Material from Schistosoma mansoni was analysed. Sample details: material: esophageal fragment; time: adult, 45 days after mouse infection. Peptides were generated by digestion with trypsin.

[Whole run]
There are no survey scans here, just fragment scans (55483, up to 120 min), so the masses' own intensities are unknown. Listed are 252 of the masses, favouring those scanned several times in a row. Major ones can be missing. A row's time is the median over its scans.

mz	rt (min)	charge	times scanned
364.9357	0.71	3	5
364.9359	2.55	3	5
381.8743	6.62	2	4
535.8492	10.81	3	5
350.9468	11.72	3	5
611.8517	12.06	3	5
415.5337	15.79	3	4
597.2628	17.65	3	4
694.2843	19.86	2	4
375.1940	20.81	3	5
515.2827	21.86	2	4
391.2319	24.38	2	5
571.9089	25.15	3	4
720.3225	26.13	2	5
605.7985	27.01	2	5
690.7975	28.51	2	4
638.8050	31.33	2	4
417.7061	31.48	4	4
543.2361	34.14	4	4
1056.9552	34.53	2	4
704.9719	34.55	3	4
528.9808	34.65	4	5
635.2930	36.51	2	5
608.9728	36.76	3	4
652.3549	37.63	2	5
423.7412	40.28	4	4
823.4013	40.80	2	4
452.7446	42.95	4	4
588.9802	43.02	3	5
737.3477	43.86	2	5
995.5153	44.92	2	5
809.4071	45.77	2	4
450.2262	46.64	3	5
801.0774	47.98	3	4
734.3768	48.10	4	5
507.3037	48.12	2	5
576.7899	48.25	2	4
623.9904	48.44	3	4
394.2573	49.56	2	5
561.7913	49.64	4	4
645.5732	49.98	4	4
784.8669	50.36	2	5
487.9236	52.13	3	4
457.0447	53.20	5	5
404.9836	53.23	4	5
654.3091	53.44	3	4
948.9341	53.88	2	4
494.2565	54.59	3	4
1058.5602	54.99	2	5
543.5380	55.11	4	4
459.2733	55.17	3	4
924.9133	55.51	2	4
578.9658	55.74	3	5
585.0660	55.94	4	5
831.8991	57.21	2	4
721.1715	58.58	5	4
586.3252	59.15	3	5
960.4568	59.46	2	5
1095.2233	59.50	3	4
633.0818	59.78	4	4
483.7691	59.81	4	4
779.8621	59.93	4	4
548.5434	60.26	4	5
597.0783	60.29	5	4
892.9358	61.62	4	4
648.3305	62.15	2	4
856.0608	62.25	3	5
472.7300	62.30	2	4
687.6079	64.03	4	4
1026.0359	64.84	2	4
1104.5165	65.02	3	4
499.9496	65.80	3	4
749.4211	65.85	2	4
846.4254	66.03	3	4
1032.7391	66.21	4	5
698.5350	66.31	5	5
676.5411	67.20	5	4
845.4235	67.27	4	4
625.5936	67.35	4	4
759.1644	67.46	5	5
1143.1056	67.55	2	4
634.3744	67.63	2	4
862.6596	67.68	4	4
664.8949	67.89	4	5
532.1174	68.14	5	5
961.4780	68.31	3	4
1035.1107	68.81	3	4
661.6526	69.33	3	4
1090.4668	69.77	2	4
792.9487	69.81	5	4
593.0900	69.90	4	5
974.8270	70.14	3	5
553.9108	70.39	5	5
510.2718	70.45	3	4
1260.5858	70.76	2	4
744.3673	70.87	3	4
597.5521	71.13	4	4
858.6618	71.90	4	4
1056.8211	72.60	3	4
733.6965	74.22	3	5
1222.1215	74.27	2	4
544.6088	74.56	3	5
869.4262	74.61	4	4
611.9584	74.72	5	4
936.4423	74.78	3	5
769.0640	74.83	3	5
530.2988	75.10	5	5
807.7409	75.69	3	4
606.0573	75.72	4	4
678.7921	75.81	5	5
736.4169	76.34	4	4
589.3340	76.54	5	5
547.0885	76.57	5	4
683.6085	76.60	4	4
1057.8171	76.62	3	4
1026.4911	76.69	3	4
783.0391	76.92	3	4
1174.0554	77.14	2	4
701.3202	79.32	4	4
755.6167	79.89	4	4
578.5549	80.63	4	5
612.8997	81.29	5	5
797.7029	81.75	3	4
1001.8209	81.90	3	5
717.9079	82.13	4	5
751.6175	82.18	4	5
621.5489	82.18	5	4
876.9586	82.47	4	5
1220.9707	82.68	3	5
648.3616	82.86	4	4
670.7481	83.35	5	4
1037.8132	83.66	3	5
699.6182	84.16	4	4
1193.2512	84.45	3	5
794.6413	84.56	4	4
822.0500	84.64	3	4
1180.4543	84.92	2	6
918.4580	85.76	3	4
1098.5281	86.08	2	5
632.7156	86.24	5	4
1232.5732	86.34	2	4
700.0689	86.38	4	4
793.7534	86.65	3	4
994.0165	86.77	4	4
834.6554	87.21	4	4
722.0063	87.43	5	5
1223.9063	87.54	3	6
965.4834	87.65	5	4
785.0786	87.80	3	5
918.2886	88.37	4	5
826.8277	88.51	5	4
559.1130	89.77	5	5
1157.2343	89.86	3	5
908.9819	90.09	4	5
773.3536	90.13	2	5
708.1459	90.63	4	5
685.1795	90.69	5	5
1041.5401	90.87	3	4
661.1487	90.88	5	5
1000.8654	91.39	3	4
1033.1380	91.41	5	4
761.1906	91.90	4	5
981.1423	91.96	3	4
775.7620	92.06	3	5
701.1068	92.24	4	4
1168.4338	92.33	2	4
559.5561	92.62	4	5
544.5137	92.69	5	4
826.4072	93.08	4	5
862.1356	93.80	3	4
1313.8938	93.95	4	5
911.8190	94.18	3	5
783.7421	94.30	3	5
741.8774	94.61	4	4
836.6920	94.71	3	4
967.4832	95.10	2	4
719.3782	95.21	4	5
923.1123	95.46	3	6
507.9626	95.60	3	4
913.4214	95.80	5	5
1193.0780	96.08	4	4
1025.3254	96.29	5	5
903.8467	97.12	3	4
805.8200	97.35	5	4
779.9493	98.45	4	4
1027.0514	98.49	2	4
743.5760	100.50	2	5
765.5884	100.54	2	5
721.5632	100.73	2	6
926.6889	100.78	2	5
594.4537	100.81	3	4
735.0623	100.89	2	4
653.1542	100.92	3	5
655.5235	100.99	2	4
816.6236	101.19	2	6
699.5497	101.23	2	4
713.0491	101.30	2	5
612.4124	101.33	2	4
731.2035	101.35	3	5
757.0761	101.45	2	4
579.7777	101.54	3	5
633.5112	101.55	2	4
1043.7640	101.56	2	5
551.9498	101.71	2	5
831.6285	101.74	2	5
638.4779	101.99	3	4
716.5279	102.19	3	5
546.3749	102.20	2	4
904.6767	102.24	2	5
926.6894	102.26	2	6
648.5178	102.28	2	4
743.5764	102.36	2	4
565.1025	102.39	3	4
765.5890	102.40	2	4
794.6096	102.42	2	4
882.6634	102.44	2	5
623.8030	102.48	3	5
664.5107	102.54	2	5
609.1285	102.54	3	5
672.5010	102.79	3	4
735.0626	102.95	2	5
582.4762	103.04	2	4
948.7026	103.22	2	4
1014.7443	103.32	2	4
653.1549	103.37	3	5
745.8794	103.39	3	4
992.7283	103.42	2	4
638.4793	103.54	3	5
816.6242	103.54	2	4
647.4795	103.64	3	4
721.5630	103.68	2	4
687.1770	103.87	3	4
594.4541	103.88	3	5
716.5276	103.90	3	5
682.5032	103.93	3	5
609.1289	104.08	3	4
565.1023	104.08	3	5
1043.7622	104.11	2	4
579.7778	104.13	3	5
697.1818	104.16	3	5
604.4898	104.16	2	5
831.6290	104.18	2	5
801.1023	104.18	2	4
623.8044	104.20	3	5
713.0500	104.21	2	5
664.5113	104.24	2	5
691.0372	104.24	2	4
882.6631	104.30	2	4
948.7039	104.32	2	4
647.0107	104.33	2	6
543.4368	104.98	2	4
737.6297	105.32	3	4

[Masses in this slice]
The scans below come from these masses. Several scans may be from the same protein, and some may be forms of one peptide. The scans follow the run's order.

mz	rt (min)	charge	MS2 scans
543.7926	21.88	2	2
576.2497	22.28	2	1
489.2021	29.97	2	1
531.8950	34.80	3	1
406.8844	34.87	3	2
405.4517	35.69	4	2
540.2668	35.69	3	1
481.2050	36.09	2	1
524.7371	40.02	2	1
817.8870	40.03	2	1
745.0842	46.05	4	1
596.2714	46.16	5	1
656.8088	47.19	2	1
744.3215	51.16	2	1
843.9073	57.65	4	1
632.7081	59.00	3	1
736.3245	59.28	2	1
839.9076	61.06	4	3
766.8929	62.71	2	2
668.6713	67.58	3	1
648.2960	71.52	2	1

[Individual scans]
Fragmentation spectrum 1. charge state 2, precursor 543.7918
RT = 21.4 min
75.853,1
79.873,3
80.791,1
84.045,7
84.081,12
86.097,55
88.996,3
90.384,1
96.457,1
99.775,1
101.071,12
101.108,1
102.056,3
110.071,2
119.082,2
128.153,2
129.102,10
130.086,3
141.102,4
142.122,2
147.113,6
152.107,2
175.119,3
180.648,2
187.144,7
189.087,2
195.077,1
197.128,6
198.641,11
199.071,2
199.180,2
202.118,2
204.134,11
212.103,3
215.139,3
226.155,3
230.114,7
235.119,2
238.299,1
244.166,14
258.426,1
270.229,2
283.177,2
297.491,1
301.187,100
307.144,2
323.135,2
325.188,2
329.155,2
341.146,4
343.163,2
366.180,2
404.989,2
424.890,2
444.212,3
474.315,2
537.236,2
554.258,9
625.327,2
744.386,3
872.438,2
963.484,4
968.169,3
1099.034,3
Proposed sequence: no reliable match

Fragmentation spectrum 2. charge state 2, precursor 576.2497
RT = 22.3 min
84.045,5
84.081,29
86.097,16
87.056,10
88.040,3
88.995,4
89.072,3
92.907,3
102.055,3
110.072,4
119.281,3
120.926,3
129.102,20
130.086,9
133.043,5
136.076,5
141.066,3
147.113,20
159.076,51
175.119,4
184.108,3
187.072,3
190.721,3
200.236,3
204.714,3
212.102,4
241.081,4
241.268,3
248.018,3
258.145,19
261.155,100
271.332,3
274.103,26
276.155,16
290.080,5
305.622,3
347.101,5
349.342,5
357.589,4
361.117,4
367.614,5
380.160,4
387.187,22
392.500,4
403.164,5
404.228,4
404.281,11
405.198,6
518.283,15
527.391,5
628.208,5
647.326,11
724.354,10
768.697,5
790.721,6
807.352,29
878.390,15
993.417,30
Proposed sequence: SADAC[Carbamidomethyl]EIEEK (high, 99%)
Assignments: 84.045 [imm E-H2O], 84.081 [imm K-NH3], 86.097 [imm L/I], 88.040 [imm D], 102.055 [imm E], 129.102 [y1-H2O], 130.086 [y1-NH3], 133.043 [imm C(cam)], 141.066 [b2-H2O], 147.113 [y1], 159.076 [b2], 187.072 [int AD], 258.145 [y2-H2O], 274.103 [b3], 276.155 [y2], 290.080 [int C[Carbamidomethyl]E], 347.101 [int DAC[Carbamidomethyl]], 361.117 [int AC[Carbamidomethyl]E], 387.187 [y3-H2O], 403.164 [int C[Carbamidomethyl]EI], 405.198 [y3], 518.283 [y4], 647.326 [y5], 807.352 [y6], 878.390 [y7], 993.417 [y8]

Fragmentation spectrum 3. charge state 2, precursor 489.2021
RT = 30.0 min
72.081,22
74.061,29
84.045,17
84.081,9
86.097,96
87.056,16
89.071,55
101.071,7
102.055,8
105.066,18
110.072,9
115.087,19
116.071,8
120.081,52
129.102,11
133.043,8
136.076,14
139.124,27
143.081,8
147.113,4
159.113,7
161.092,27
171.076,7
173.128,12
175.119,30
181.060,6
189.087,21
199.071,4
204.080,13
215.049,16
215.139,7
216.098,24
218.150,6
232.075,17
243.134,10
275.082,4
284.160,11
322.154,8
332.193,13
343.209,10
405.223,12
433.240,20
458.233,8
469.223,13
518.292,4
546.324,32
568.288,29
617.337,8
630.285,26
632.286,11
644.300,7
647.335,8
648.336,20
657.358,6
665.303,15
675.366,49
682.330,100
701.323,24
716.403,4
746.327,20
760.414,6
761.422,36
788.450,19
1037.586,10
Proposed sequence: AC[Carbamidomethyl]NYFM[Oxidation]R (high, 99%)
Assignments: 87.056 [imm N], 120.081 [imm F], 133.043 [imm C(cam)], 136.076 [imm Y], 175.119 [y1], 204.080 [a2], 232.075 [b2], 322.154 [y2], 405.223 [y3-CH4SO], 469.223 [y3], 568.288 [y4-CH4SO], 632.286 [y4], 682.330 [y5-CH4SO], 746.327 [y5]

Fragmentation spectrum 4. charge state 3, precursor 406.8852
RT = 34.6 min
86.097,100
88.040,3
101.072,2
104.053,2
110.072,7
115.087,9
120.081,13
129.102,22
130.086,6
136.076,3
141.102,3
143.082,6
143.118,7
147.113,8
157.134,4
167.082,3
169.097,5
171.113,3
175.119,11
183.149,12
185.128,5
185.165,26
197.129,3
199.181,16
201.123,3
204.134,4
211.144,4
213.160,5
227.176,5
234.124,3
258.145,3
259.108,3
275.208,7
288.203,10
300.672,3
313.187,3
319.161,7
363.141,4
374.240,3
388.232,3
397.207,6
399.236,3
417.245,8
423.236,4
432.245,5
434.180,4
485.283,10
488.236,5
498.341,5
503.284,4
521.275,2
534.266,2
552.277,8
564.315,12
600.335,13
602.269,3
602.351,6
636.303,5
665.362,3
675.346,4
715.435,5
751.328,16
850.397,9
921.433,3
Proposed sequence: LLAAVDDMDKK (high, 99%)
Assignments: 86.097 [imm L/I], 88.040 [imm D], 104.053 [imm M], 129.102 [y1-H2O], 130.086 [y1-NH3], 147.113 [y1], 199.181 [a2], 227.176 [b2], 275.208 [y2], 521.275 [y4], 636.303 [y5], 751.328 [y6], 850.397 [y7], 921.433 [y8]

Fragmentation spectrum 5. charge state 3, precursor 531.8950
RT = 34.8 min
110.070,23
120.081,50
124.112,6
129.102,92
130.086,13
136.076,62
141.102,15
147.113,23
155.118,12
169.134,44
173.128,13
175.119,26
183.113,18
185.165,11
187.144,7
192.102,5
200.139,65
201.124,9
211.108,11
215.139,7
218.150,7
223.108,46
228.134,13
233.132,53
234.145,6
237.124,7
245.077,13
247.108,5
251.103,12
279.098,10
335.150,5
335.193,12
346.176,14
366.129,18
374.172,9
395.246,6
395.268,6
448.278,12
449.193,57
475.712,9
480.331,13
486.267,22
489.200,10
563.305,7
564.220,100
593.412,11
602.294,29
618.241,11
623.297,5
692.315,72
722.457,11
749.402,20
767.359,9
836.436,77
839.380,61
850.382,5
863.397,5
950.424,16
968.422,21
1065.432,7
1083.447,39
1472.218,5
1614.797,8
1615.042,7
Proposed sequence: M[Oxidation]ISYDEFKDNC[Carbamidomethyl]R (high, 99%)
Assignments: 120.081 [imm F], 136.076 [imm Y], 173.128 [int IS-CO], 175.119 [y1], 183.113 [int IS-H2O], 201.124 [int IS], 223.108 [int SY-CO], 233.132 [a2], 245.077 [int DE], 251.103 [int SY], 279.098 [int YD], 335.150 [y2], 366.129 [int SYD], 449.193 [y3], 475.712 [y7-H2O(2+)], 564.220 [y4], 692.315 [y5], 839.380 [y6], 968.422 [y7], 1083.447 [y8]

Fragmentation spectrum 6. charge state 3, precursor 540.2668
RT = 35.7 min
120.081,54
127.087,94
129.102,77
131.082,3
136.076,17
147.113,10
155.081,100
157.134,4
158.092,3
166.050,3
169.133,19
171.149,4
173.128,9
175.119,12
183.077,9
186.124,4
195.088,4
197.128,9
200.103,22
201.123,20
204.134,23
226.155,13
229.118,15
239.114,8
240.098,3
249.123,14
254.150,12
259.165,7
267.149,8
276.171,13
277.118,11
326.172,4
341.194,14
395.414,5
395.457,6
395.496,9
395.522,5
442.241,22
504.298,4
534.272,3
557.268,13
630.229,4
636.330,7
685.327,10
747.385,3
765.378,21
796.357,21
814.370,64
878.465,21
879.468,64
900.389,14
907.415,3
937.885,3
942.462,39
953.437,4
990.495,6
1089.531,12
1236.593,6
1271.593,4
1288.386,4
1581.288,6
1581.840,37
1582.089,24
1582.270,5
Proposed sequence: GPVEFFKEQDTHGK (high, 99%)
Assignments: 120.081 [imm F], 127.087 [a2], 129.102 [y1-H2O], 147.113 [y1], 155.081 [b2], 169.133 [int PV-CO], 186.124 [y2-H2O], 195.088 [int HG], 197.128 [int PV], 201.123 [int VE-CO], 204.134 [y2], 226.155 [a3], 229.118 [int VE], 239.114 [int TH], 249.123 [int EF-CO], 254.150 [b3], 276.171 [int FK], 277.118 [int EF], 326.172 [int PVE], 341.194 [y3], 442.241 [y4], 557.268 [y5], 685.327 [y6], 796.357 [y7-H2O], 814.370 [y7], 942.462 [y8], 1089.531 [y9], 1236.593 [y10]

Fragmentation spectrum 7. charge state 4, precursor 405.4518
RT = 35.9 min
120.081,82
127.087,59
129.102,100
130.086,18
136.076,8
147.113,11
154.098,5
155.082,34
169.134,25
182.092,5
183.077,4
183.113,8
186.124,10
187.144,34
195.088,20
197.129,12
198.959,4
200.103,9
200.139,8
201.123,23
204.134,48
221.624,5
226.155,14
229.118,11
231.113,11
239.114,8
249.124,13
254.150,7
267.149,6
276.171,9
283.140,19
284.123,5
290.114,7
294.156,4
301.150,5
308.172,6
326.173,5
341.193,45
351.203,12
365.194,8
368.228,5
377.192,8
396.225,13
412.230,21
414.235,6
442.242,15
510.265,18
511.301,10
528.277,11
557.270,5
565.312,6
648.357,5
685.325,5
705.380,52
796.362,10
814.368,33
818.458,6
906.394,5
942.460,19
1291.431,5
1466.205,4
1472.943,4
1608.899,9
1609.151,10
The same neutral mass as scan 6, in a different charge state and at about the same time. Recurring here: scan 6's y1, y2, y3, y4, y5, y6, y7 and y8.
Proposed sequence: GPVEFFKEQDTHGK (high, 99%)
Assignments: 120.081 [imm F], 127.087 [a2], 129.102 [y1-H2O], 130.086 [y1-NH3], 147.113 [y1], 155.082 [b2], 169.134 [int PV-CO], 186.124 [y2-H2O], 195.088 [int HG], 197.129 [int PV], 201.123 [int VE-CO], 204.134 [y2], 221.624 [y4(2+)], 226.155 [a3], 229.118 [int VE], 239.114 [int TH], 254.150 [b3], 276.171 [int FK], 326.173 [int PVE], 341.193 [y3], 442.242 [y4], 557.270 [y5], 685.325 [y6], 796.362 [y7-H2O], 814.368 [y7], 942.460 [y8]
Probable second peptide in the scan: QATINIGTIGHVAHGK (4+), giving 200.103 [b2], 301.150 [b3], 412.230 [y4], 414.235 [b4], 511.301 [y5], 528.277 [b5], 648.357 [y6], 705.380 [y7], 818.458 [y8]

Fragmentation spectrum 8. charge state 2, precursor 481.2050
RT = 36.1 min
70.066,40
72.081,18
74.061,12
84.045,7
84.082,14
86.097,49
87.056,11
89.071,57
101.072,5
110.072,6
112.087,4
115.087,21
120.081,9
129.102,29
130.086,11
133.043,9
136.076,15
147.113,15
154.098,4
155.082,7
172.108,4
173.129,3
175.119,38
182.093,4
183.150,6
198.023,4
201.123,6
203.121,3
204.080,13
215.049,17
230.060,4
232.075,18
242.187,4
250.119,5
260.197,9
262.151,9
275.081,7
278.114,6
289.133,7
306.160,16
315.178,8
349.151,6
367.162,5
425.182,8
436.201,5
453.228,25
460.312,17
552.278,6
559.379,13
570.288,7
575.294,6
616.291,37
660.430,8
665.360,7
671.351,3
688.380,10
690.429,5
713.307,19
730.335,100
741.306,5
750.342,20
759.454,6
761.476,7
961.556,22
Against scan 3, the neutral mass is about 15.99 Da lighter. Shared peaks include scan 3's b2 and y1. Moved by the same mass: scan 3's y2 to 306.160, y3 to 453.228, y4 to 616.291, y5 to 730.335.
Proposed sequence: AC[Carbamidomethyl]NYFMR (high, 99%)
Assignments: 87.056 [imm N], 112.087 [imm R-NH3], 120.081 [imm F], 133.043 [imm C(cam)], 136.076 [imm Y], 175.119 [y1], 204.080 [a2], 232.075 [b2], 289.133 [y2-NH3], 306.160 [y2], 425.182 [int NYF], 436.201 [y3-NH3], 453.228 [y3], 616.291 [y4], 713.307 [y5-NH3], 730.335 [y5]
Probable second peptide in the scan: QATTVSLLK (2+), giving 147.113 [y1], 260.197 [y2], 460.312 [y4], 559.379 [y5], 660.430 [y6], 761.476 [y7]

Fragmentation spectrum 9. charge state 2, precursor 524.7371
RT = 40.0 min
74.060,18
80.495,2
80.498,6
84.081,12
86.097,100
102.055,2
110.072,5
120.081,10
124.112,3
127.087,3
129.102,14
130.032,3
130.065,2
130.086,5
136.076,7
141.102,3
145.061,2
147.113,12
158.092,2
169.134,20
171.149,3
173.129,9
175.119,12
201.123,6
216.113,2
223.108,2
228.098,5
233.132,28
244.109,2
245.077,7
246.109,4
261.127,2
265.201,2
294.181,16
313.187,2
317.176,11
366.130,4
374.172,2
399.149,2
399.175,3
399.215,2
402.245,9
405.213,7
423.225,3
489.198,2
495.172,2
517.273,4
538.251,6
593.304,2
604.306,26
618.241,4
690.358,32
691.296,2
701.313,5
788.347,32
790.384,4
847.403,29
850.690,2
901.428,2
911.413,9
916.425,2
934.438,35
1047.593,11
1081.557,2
Compared with scan 5, the neutral mass is about 545.20 Da lighter. Moved by the same mass: that scan's y5 to 147.113 (y1 here), y6 to 294.181 (y2 here), y7 to 423.225 (y3 here), y8 to 538.251 (y4 here).
Proposed sequence: M[Oxidation]ISYDEFK (high, 99%)
Assignments: 84.081 [imm K-NH3], 86.097 [imm L/I], 102.055 [imm E], 120.081 [imm F], 129.102 [y1-H2O], 130.086 [y1-NH3], 136.076 [imm Y], 147.113 [y1], 173.129 [int IS-CO], 201.123 [int IS], 233.132 [a2], 245.077 [int DE], 261.127 [b2], 294.181 [y2], 366.130 [int SYD], 405.213 [y3-H2O], 423.225 [y3], 495.172 [int SYDE], 538.251 [y4], 691.296 [b6-CH4SO], 701.313 [y5], 788.347 [y6], 901.428 [y7]

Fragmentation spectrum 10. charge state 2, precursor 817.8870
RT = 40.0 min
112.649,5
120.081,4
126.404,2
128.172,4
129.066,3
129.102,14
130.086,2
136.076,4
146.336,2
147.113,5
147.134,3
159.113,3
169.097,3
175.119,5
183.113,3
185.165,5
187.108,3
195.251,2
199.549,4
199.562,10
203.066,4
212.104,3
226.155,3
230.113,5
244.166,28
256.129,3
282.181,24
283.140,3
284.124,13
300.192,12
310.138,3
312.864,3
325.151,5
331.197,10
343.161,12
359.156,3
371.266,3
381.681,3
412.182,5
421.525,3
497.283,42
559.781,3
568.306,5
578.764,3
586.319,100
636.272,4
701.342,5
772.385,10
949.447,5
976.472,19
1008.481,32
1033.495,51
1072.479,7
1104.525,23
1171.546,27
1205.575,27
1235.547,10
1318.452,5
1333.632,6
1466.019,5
Proposed sequence: DSVGATAGGFADPSASPK (high, 99%)
Assignments: 120.081 [imm F], 129.066 [int GA], 129.102 [y1-H2O], 130.086 [y1-NH3], 147.113 [y1], 203.066 [b2], 212.104 [int GAT-H2O], 226.155 [y2-H2O], 230.113 [int GAT], 244.166 [y2], 256.129 [int PSA], 284.124 [b3-H2O], 331.197 [y3], 343.161 [int PSAS], 359.156 [b4], 412.182 [b5-H2O], 568.306 [y6-H2O], 586.319 [y6], 701.342 [y7], 772.385 [y8], 976.472 [y10], 1033.495 [y11], 1104.525 [y12], 1205.575 [y13], 1333.632 [y15]
Probable second peptide in the scan: VSLVYGQM[Oxidation]NEPPGAR (2+), giving 175.119 [y1], 187.108 [b2], 300.192 [b3], 497.283 [y5], 1008.481 [b9], 1072.479 [y10], 1235.547 [y11]

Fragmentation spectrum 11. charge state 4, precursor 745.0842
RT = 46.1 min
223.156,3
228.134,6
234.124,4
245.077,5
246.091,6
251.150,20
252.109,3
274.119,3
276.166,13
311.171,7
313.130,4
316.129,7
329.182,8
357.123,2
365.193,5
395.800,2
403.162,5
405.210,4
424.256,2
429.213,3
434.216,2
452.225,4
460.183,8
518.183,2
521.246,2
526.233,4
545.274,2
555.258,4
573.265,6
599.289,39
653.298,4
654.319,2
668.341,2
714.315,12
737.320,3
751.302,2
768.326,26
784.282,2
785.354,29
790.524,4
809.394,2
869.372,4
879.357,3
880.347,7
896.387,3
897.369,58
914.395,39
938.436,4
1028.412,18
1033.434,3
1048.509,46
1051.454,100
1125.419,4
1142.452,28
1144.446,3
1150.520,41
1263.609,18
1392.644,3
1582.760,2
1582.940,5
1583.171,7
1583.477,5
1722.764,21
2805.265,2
Proposed sequence: IHNSSNDEMNLGSWELVHEADGHETR (high, 99%)
Assignments: 223.156 [a2], 228.134 [int NL], 245.077 [int DE], 246.091 [int MN], 251.150 [b2], 252.109 [int HN], 274.119 [int SW], 276.166 [y2], 316.129 [int WE], 365.193 [b3], 403.162 [int SWE], 405.210 [y3], 429.213 [int WEL], 434.216 [b4-H2O], 452.225 [b4], 460.183 [int GSWE], 521.246 [b5-H2O], 526.233 [y9(2+)], 599.289 [y5], 653.298 [b6], 714.315 [y6], 751.302 [b7-NH3], 768.326 [b7], 785.354 [y7], 869.372 [a8], 879.357 [b8-H2O], 880.347 [b8-NH3], 896.387 [y8-H2O], 897.369 [b8], 914.395 [y8], 1028.412 [b9], 1033.434 [y9-H2O], 1051.454 [y9], 1125.419 [b10-NH3], 1142.452 [b10], 1150.520 [y10], 1263.609 [y11], 1392.644 [y12]

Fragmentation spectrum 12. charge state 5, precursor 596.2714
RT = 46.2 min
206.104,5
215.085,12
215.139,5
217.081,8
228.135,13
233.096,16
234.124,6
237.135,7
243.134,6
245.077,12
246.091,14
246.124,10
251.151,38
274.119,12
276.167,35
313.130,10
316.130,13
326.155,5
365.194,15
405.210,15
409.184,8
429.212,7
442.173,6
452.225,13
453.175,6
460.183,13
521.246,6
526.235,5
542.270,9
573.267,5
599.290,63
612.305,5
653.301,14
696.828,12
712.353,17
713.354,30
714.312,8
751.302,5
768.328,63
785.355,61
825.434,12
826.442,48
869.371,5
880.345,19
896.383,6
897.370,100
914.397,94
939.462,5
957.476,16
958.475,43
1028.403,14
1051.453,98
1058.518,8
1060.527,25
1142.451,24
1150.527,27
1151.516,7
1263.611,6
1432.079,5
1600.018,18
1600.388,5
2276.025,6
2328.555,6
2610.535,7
Same neutral mass as scan 11, at another charge and at about the same time. The peaks in common include that scan's y5, y6, y7, y8, y9, y9(2+), y10 and y11.
Proposed sequence: IHNSSNDEMNLGSWELVHEADGHETR (high, 99%)
Assignments: 215.139 [int EL-CO], 217.081 [int DE-CO], 228.135 [int NL], 237.135 [int VH], 243.134 [int EL], 245.077 [int DE], 246.091 [int MN], 246.124 [int SW-CO], 251.151 [b2], 274.119 [int SW], 276.167 [y2], 316.130 [int WE], 365.194 [b3], 405.210 [y3], 429.212 [int WEL], 452.225 [b4], 453.175 [int HEAD], 460.183 [int GSWE], 521.246 [b5-H2O], 526.235 [y9(2+)], 542.270 [y4], 599.290 [y5], 653.301 [b6], 696.828 [y12(2+)], 714.312 [y6], 751.302 [b7-NH3], 768.328 [b7], 785.355 [y7], 869.371 [a8], 880.345 [b8-NH3], 896.383 [y8-H2O], 897.370 [b8], 914.397 [y8], 1028.403 [b9], 1051.453 [y9], 1142.451 [b10], 1150.527 [y10], 1263.611 [y11]

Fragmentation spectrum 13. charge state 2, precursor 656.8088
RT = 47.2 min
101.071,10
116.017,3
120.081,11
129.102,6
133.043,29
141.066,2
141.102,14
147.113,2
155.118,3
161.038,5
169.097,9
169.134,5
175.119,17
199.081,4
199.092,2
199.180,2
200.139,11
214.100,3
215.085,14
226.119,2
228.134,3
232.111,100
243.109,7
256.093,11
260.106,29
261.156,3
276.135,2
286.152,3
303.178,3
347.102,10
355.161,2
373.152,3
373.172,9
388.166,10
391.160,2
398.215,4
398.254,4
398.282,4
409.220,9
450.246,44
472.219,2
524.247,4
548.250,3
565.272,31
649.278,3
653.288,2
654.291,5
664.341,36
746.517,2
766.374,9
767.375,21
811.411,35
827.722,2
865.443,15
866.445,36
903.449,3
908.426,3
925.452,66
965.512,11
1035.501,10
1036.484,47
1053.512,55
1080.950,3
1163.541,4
Proposed sequence: C[Carbamidomethyl]VQNFVDFQR (high, 99%)
Assignments: 101.071 [imm Q], 120.081 [imm F], 133.043 [a1], 175.119 [y1], 200.139 [int VQ-CO], 228.134 [int VQ], 232.111 [a2], 243.109 [int QN], 260.106 [b2], 276.135 [int FQ], 286.152 [y2-NH3], 303.178 [y2], 388.166 [b3], 391.160 [int DFQ], 450.246 [y3], 548.250 [y4-NH3], 565.272 [y4], 649.278 [b5], 664.341 [y5], 811.411 [y6], 908.426 [y7-NH3], 925.452 [y7], 1035.501 [y8-H2O], 1036.484 [y8-NH3], 1053.512 [y8]

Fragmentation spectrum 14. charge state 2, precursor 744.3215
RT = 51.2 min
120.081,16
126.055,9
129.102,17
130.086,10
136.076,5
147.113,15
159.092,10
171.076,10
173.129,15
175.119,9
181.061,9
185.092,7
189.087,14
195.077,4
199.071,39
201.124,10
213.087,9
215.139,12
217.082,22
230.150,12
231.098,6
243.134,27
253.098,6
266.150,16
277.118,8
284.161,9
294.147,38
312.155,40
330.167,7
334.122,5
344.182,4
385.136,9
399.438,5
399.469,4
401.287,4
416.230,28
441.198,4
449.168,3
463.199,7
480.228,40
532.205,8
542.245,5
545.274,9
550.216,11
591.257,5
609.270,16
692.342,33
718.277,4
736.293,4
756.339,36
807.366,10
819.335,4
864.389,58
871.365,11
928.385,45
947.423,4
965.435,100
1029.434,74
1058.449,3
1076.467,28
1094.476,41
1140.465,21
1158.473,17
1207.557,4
Proposed sequence: ESLETGDFEWM[Oxidation]K (high, 99%)
Assignments: 120.081 [imm F], 129.102 [y1-H2O], 130.086 [y1-NH3], 147.113 [y1], 159.092 [imm W], 173.129 [int SL-CO], 189.087 [a2], 199.071 [b2-H2O], 201.124 [int SL], 213.087 [int ET-H2O], 215.139 [int LE-CO], 217.082 [b2], 230.150 [y2-CH4SO], 231.098 [int ET], 243.134 [int LE], 277.118 [y2-NH3], 294.147 [y2], 312.155 [b3-H2O], 330.167 [b3], 334.122 [int WM[Oxidation]], 344.182 [int LET], 416.230 [y3-CH4SO], 441.198 [b4-H2O], 449.168 [int GDFE], 463.199 [y3-NH3], 480.228 [y3], 542.245 [b5-H2O], 545.274 [y4-CH4SO], 591.257 [y4-H2O], 609.270 [y4], 692.342 [y5-CH4SO], 756.339 [y5], 807.366 [y6-CH4SO], 864.389 [y7-CH4SO], 871.365 [y6], 928.385 [y7], 965.435 [y8-CH4SO], 1029.434 [y8], 1094.476 [y9-CH4SO], 1140.465 [y9-H2O], 1158.473 [y9], 1207.557 [y10-CH4SO]

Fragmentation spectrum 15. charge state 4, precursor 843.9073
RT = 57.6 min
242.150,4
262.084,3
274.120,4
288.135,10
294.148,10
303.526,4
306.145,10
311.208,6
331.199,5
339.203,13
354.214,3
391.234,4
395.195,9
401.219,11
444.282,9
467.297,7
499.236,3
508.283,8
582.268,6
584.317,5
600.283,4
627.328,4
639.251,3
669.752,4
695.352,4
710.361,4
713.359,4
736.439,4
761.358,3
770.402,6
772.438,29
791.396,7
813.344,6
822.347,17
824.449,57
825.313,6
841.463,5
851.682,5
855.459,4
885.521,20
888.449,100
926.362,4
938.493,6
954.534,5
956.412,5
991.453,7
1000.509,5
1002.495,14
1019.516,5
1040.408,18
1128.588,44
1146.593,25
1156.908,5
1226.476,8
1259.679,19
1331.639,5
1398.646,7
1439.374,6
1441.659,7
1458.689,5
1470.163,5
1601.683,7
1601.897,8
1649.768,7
Proposed sequence: AFSLKPGAIC[Carbamidomethyl]TIWSQDAEGNSHNPPADLTM[Oxidation]K (fairly high, 90%)
Assignments: 242.150 [int GAI], 262.084 [int C[Carbamidomethyl]T], 274.120 [int IC[Carbamidomethyl]], 288.135 [b3-H2O], 294.148 [y2], 306.145 [b3], 331.199 [y3-CH4SO], 339.203 [int PGAI], 354.214 [int KPGA], 395.195 [y3], 401.219 [b4-H2O], 444.282 [y4-CH4SO], 499.236 [int PGAIC[Carbamidomethyl]], 508.283 [y4], 600.283 [int PGAIC[Carbamidomethyl]T], 772.438 [b8], 791.396 [y7], 824.449 [y8-CH4SO], 885.521 [b9], 888.449 [y8], 938.493 [y9-CH4SO], 1002.495 [y9], 1128.588 [b11-H2O], 1146.593 [b11], 1259.679 [b12]

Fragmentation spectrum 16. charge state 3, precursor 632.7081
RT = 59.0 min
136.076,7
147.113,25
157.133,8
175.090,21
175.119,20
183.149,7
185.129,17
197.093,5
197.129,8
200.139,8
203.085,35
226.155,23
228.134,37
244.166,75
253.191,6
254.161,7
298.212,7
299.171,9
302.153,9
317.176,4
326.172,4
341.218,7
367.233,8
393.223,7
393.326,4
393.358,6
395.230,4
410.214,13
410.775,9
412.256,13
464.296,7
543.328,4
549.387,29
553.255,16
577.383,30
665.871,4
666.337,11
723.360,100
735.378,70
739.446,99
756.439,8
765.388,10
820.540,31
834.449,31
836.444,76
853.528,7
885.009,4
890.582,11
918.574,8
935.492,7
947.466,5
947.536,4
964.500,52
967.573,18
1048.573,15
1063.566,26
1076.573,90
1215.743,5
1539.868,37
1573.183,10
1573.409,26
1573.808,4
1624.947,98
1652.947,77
Proposed sequence: VN[Ammonia-loss]GRPLDVLEPRPLLPK (medium, 70%) / something else (very low, 30%)
Assignments: 147.113 [y1], 197.093 [b2], 226.155 [y2-H2O], 244.166 [y2], 326.172 [int PLD], 410.214 [b4], 410.775 [y7(2+)], 464.296 [int PRPL], 577.383 [int PRPLL], 735.378 [b7], 820.540 [y7], 834.449 [b8], 947.536 [b9], 1048.573 [a10], 1076.573 [b10], 1539.868 [b14], 1624.947 [a15], 1652.947 [b15]

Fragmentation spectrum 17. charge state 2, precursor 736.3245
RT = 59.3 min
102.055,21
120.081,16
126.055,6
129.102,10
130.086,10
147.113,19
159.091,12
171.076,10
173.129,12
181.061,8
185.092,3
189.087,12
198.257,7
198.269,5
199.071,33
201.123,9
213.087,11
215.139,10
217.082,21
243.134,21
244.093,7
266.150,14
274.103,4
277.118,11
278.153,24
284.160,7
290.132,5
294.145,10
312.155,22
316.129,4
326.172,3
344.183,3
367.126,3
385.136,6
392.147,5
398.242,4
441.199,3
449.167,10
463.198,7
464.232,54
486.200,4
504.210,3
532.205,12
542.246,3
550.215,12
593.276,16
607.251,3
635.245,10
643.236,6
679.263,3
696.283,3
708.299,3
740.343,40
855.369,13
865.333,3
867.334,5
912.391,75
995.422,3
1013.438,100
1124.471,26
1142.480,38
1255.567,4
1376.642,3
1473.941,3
Against scan 14, this peptide measures about 15.99 Da lighter. The peaks in common include scan 14's b2 and y1. Shifted by that mass: that scan's y2 to 278.153, y3 to 464.232, y4 to 593.276, y5 to 740.343, y6 to 855.369.
Proposed sequence: ESLETGDFEWMK (high, 99%)
Assignments: 102.055 [a1], 120.081 [imm F], 129.102 [y1-H2O], 130.086 [y1-NH3], 147.113 [y1], 159.091 [imm W], 173.129 [int SL-CO], 189.087 [a2], 199.071 [b2-H2O], 201.123 [int SL], 215.139 [int LE-CO], 217.082 [b2], 243.134 [int LE], 274.103 [int TGD], 277.118 [int FE], 278.153 [y2], 312.155 [b3-H2O], 316.129 [int EW], 326.172 [int LET-H2O], 344.183 [int LET], 392.147 [int DFE], 441.199 [b4-H2O], 449.167 [int GDFE], 463.198 [int FEW], 464.232 [y3], 542.246 [b5-H2O], 593.276 [y4], 740.343 [y5], 855.369 [y6], 912.391 [y7], 995.422 [y8-H2O], 1013.438 [y8], 1124.471 [y9-H2O], 1142.480 [y9], 1255.567 [y10]

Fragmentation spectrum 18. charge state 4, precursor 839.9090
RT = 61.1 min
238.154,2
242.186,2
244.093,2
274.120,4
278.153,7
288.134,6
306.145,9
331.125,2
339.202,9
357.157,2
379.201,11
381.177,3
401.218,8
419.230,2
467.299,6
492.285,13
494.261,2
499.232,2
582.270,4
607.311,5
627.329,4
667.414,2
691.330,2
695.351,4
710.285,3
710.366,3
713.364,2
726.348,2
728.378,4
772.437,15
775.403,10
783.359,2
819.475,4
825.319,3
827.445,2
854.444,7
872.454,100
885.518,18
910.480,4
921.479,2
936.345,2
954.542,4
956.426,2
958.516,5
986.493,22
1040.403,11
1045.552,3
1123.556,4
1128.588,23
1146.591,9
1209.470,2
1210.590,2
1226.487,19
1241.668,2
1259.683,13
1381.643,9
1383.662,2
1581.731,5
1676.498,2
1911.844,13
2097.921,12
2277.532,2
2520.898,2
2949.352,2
Compared with scan 15, the neutral mass is about 15.99 Da lighter. Shared peaks include that scan's b3, b8, b9, b11 and b12. Shifted by that mass: that scan's y2 to 278.153, y3 to 379.201, y4 to 492.285, y7 to 775.403, y8 to 872.454.
Proposed sequence: AFSLKPGAIC[Carbamidomethyl]TIWSQDAEGNSHNPPADLTMK (high, 99%)
Assignments: 242.186 [int LK], 244.093 [int QD], 274.120 [int IC[Carbamidomethyl]], 278.153 [y2], 288.134 [b3-H2O], 306.145 [b3], 331.125 [int SQD], 339.202 [int PGAI], 379.201 [y3], 381.177 [int PPAD], 401.218 [b4-H2O], 419.230 [b4], 492.285 [y4], 494.261 [int PPADL], 499.232 [int PGAIC[Carbamidomethyl]], 607.311 [y5], 691.330 [y13(2+)], 772.437 [b8], 775.403 [y7], 854.444 [y8-H2O], 872.454 [y8], 885.518 [b9], 956.426 [y18(2+)], 986.493 [y9], 1045.552 [b10], 1123.556 [y10], 1128.588 [b11-H2O], 1146.591 [b11], 1210.590 [y11], 1241.668 [b12-H2O], 1259.683 [b12], 1381.643 [y13], 1581.731 [y15], 1911.844 [y18], 2097.921 [y19]

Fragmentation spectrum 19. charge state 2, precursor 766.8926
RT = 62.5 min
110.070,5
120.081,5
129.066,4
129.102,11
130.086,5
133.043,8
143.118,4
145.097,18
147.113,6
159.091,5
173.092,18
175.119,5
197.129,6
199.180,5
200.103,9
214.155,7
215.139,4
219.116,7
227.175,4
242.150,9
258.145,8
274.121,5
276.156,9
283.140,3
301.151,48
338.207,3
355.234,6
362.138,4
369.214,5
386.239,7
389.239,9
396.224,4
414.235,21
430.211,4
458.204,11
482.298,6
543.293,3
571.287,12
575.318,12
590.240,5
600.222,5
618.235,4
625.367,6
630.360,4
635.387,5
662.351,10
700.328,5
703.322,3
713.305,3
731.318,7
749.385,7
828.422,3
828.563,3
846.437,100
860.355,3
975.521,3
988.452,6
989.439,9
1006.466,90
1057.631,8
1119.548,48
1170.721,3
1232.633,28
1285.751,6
Proposed sequence: TAQLLC[Carbamidomethyl]PSSWIEK (high, 99%)
Assignments: 129.102 [y1-H2O], 130.086 [y1-NH3], 133.043 [imm C(cam)], 145.097 [a2], 147.113 [y1], 159.091 [imm W], 173.092 [b2], 199.180 [int LL-CO], 200.103 [int AQ], 214.155 [int QL-CO], 227.175 [int LL], 242.150 [int QL], 258.145 [y2-H2O], 274.121 [int LC[Carbamidomethyl]], 276.156 [y2], 283.140 [b3-H2O], 301.151 [b3], 355.234 [int QLL], 386.239 [a4], 389.239 [y3], 396.224 [b4-H2O], 414.235 [b4], 458.204 [int LC[Carbamidomethyl]PS], 571.287 [int PSSWI], 575.318 [y4], 662.351 [y5], 700.328 [int PSSWIE], 749.385 [y6], 828.422 [y7-H2O], 846.437 [y7], 988.452 [y8-H2O], 989.439 [y8-NH3], 1006.466 [y8], 1119.548 [y9], 1232.633 [y10]

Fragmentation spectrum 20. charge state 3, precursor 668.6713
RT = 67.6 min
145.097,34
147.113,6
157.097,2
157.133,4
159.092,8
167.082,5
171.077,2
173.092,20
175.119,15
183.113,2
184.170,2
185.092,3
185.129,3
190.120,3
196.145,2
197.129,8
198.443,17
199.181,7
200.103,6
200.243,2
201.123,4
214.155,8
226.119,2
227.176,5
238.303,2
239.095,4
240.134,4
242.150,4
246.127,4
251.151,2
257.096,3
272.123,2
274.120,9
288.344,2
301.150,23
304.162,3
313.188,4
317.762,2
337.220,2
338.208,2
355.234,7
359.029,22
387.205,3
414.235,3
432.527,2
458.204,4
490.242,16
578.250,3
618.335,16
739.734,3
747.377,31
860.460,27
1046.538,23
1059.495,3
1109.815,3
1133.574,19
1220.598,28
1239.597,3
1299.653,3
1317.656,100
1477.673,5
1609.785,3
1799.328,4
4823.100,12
Relative to scan 19, the neutral mass is about 471.22 Da heavier. Shared peaks include that scan's b2, b3 and b4. Shifted by that mass: scan 19's y1 to 618.335 (y4 here), y2 to 747.377 (y5 here), y3 to 860.460 (y6 here), y4 to 1046.538 (y7 here), y5 to 1133.574 (y8 here).
Proposed sequence: TAQLLC[Carbamidomethyl]PSSWIEKWER (high, 99%)
Assignments: 145.097 [a2], 157.097 [int PS-CO], 159.092 [imm W], 167.082 [int PS-H2O], 173.092 [b2], 175.119 [y1], 185.092 [int PS], 199.181 [int LL-CO], 200.103 [int AQ], 214.155 [int QL-CO], 227.176 [int LL], 242.150 [int QL], 246.127 [int LC[Carbamidomethyl]-CO], 272.123 [int PSS], 274.120 [int LC[Carbamidomethyl]], 301.150 [b3], 304.162 [y2], 313.188 [int AQL], 355.234 [int QLL], 387.205 [int LLC[Carbamidomethyl]], 414.235 [b4], 458.204 [int LC[Carbamidomethyl]PS], 490.242 [y3], 618.335 [y4], 747.377 [y5], 860.460 [y6], 1046.538 [y7], 1133.574 [y8], 1220.598 [y9], 1299.653 [y10-H2O], 1317.656 [y10], 1477.673 [y11]

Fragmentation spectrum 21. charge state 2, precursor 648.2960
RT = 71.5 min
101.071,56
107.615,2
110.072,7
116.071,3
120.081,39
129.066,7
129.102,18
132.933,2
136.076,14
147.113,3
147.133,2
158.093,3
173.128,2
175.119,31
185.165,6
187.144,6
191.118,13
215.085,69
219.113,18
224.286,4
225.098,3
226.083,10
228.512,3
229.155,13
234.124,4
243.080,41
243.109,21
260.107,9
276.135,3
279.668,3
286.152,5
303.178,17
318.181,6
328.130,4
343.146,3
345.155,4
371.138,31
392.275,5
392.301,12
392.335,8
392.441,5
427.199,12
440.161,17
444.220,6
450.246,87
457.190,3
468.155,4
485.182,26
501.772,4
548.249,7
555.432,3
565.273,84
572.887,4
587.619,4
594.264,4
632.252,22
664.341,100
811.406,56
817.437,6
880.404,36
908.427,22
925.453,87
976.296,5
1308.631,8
Relative to scan 13, the neutral mass is about 17.03 Da lighter. Shared peaks include scan 13's y1, y2, y3, y4, y5, y6 and y7. Moved by the same mass: that scan's b2 to 243.080, b3 to 371.138, b5 to 632.252.
Proposed sequence: C[Pyro-carbamidomethyl]VQNFVDFQR (medium, 75%) / something else (very low, 25%)
Assignments: 101.071 [imm Q], 120.081 [imm F], 158.093 [y1-NH3], 175.119 [y1], 215.085 [a2], 243.080 [b2], 243.109 [int QN], 276.135 [int FQ], 286.152 [y2-NH3], 303.178 [y2], 343.146 [a3], 371.138 [b3], 450.246 [y3], 457.190 [a4], 468.155 [b4-NH3], 485.182 [b4], 548.249 [y4-NH3], 565.273 [y4], 632.252 [b5], 664.341 [y5], 811.406 [y6], 908.427 [y7-NH3], 925.453 [y7]

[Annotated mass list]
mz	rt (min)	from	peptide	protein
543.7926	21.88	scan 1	not assigned	-
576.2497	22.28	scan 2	SADAC[Carbamidomethyl]EIEEK	Gamma-soluble NSF attachment protein (A0A3Q0KFW4)
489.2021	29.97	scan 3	AC[Carbamidomethyl]NYFM[Oxidation]R	Putative cytochrome C oxidase polypeptide vib (C4Q820)
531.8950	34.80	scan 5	M[Oxidation]ISYDEFKDNC[Carbamidomethyl]R	Putative cytochrome C oxidase polypeptide vib (C4Q820)
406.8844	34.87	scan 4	LLAAVDDMDKK	Gamma-soluble NSF attachment protein (A0A3Q0KFW4)
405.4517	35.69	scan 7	GPVEFFKEQDTHGK	LTD domain-containing protein (A0A5K4FFR4)
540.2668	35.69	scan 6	GPVEFFKEQDTHGK	LTD domain-containing protein (A0A5K4FFR4)
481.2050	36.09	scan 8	AC[Carbamidomethyl]NYFMR	Putative cytochrome C oxidase polypeptide vib (C4Q820)
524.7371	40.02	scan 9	M[Oxidation]ISYDEFK	Putative cytochrome C oxidase polypeptide vib (C4Q820)
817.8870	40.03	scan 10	DSVGATAGGFADPSASPK	Gamma-soluble NSF attachment protein (A0A3Q0KFW4)
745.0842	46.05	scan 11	IHNSSNDEMNLGSWELVHEADGHETR	LTD domain-containing protein (A0A5K4FFR4)
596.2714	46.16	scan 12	IHNSSNDEMNLGSWELVHEADGHETR	LTD domain-containing protein (A0A5K4FFR4)
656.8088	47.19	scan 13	C[Carbamidomethyl]VQNFVDFQR	Putative cytochrome C oxidase polypeptide vib (C4Q820)
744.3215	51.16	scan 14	ESLETGDFEWM[Oxidation]K	Putative cytochrome C oxidase polypeptide vib (C4Q820)
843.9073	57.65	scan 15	AFSLKPGAIC[Carbamidomethyl]TIWSQDAEGNSHNPPADLTM[Oxidation]K	LTD domain-containing protein (A0A5K4FFR4)
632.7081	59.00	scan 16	VN[Ammonia-loss]GRPLDVLEPRPLLPK (uncertain)	Small ribosomal subunit protein uS9 (C4QU02), if the peptide is right
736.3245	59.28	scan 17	ESLETGDFEWMK	Putative cytochrome C oxidase polypeptide vib (C4Q820)
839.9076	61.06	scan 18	AFSLKPGAIC[Carbamidomethyl]TIWSQDAEGNSHNPPADLTMK	LTD domain-containing protein (A0A5K4FFR4)
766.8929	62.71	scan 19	TAQLLC[Carbamidomethyl]PSSWIEK	Putative cytochrome C oxidase polypeptide vib (C4Q820)
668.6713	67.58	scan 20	TAQLLC[Carbamidomethyl]PSSWIEKWER	Putative cytochrome C oxidase polypeptide vib (C4Q820)
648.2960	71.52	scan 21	C[Pyro-carbamidomethyl]VQNFVDFQR (uncertain)	Putative cytochrome C oxidase polypeptide vib (C4Q820), if the peptide is right

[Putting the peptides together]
- Scans 2, 4 and 10: 3 peptides of Gamma-soluble NSF attachment protein (A0A3Q0KFW4). These scans cover residues 139-148, 189-206 and 253-263 of its 355 residues.
- Scans 3, 5, 8, 9, 13, 14, 17, 19 and 20: 7 peptides of Putative cytochrome C oxidase polypeptide vib (C4Q820). These scans cover residues 1-24, 41-50 and 61-83 of its 94 residues. Scan 21 may belong here too.
- Scans 6, 7, 11, 12, 15 and 18: 3 peptides of LTD domain-containing protein (A0A5K4FFR4). These scans cover residues 461-474, 478-503 and 509-539 of its 593 residues.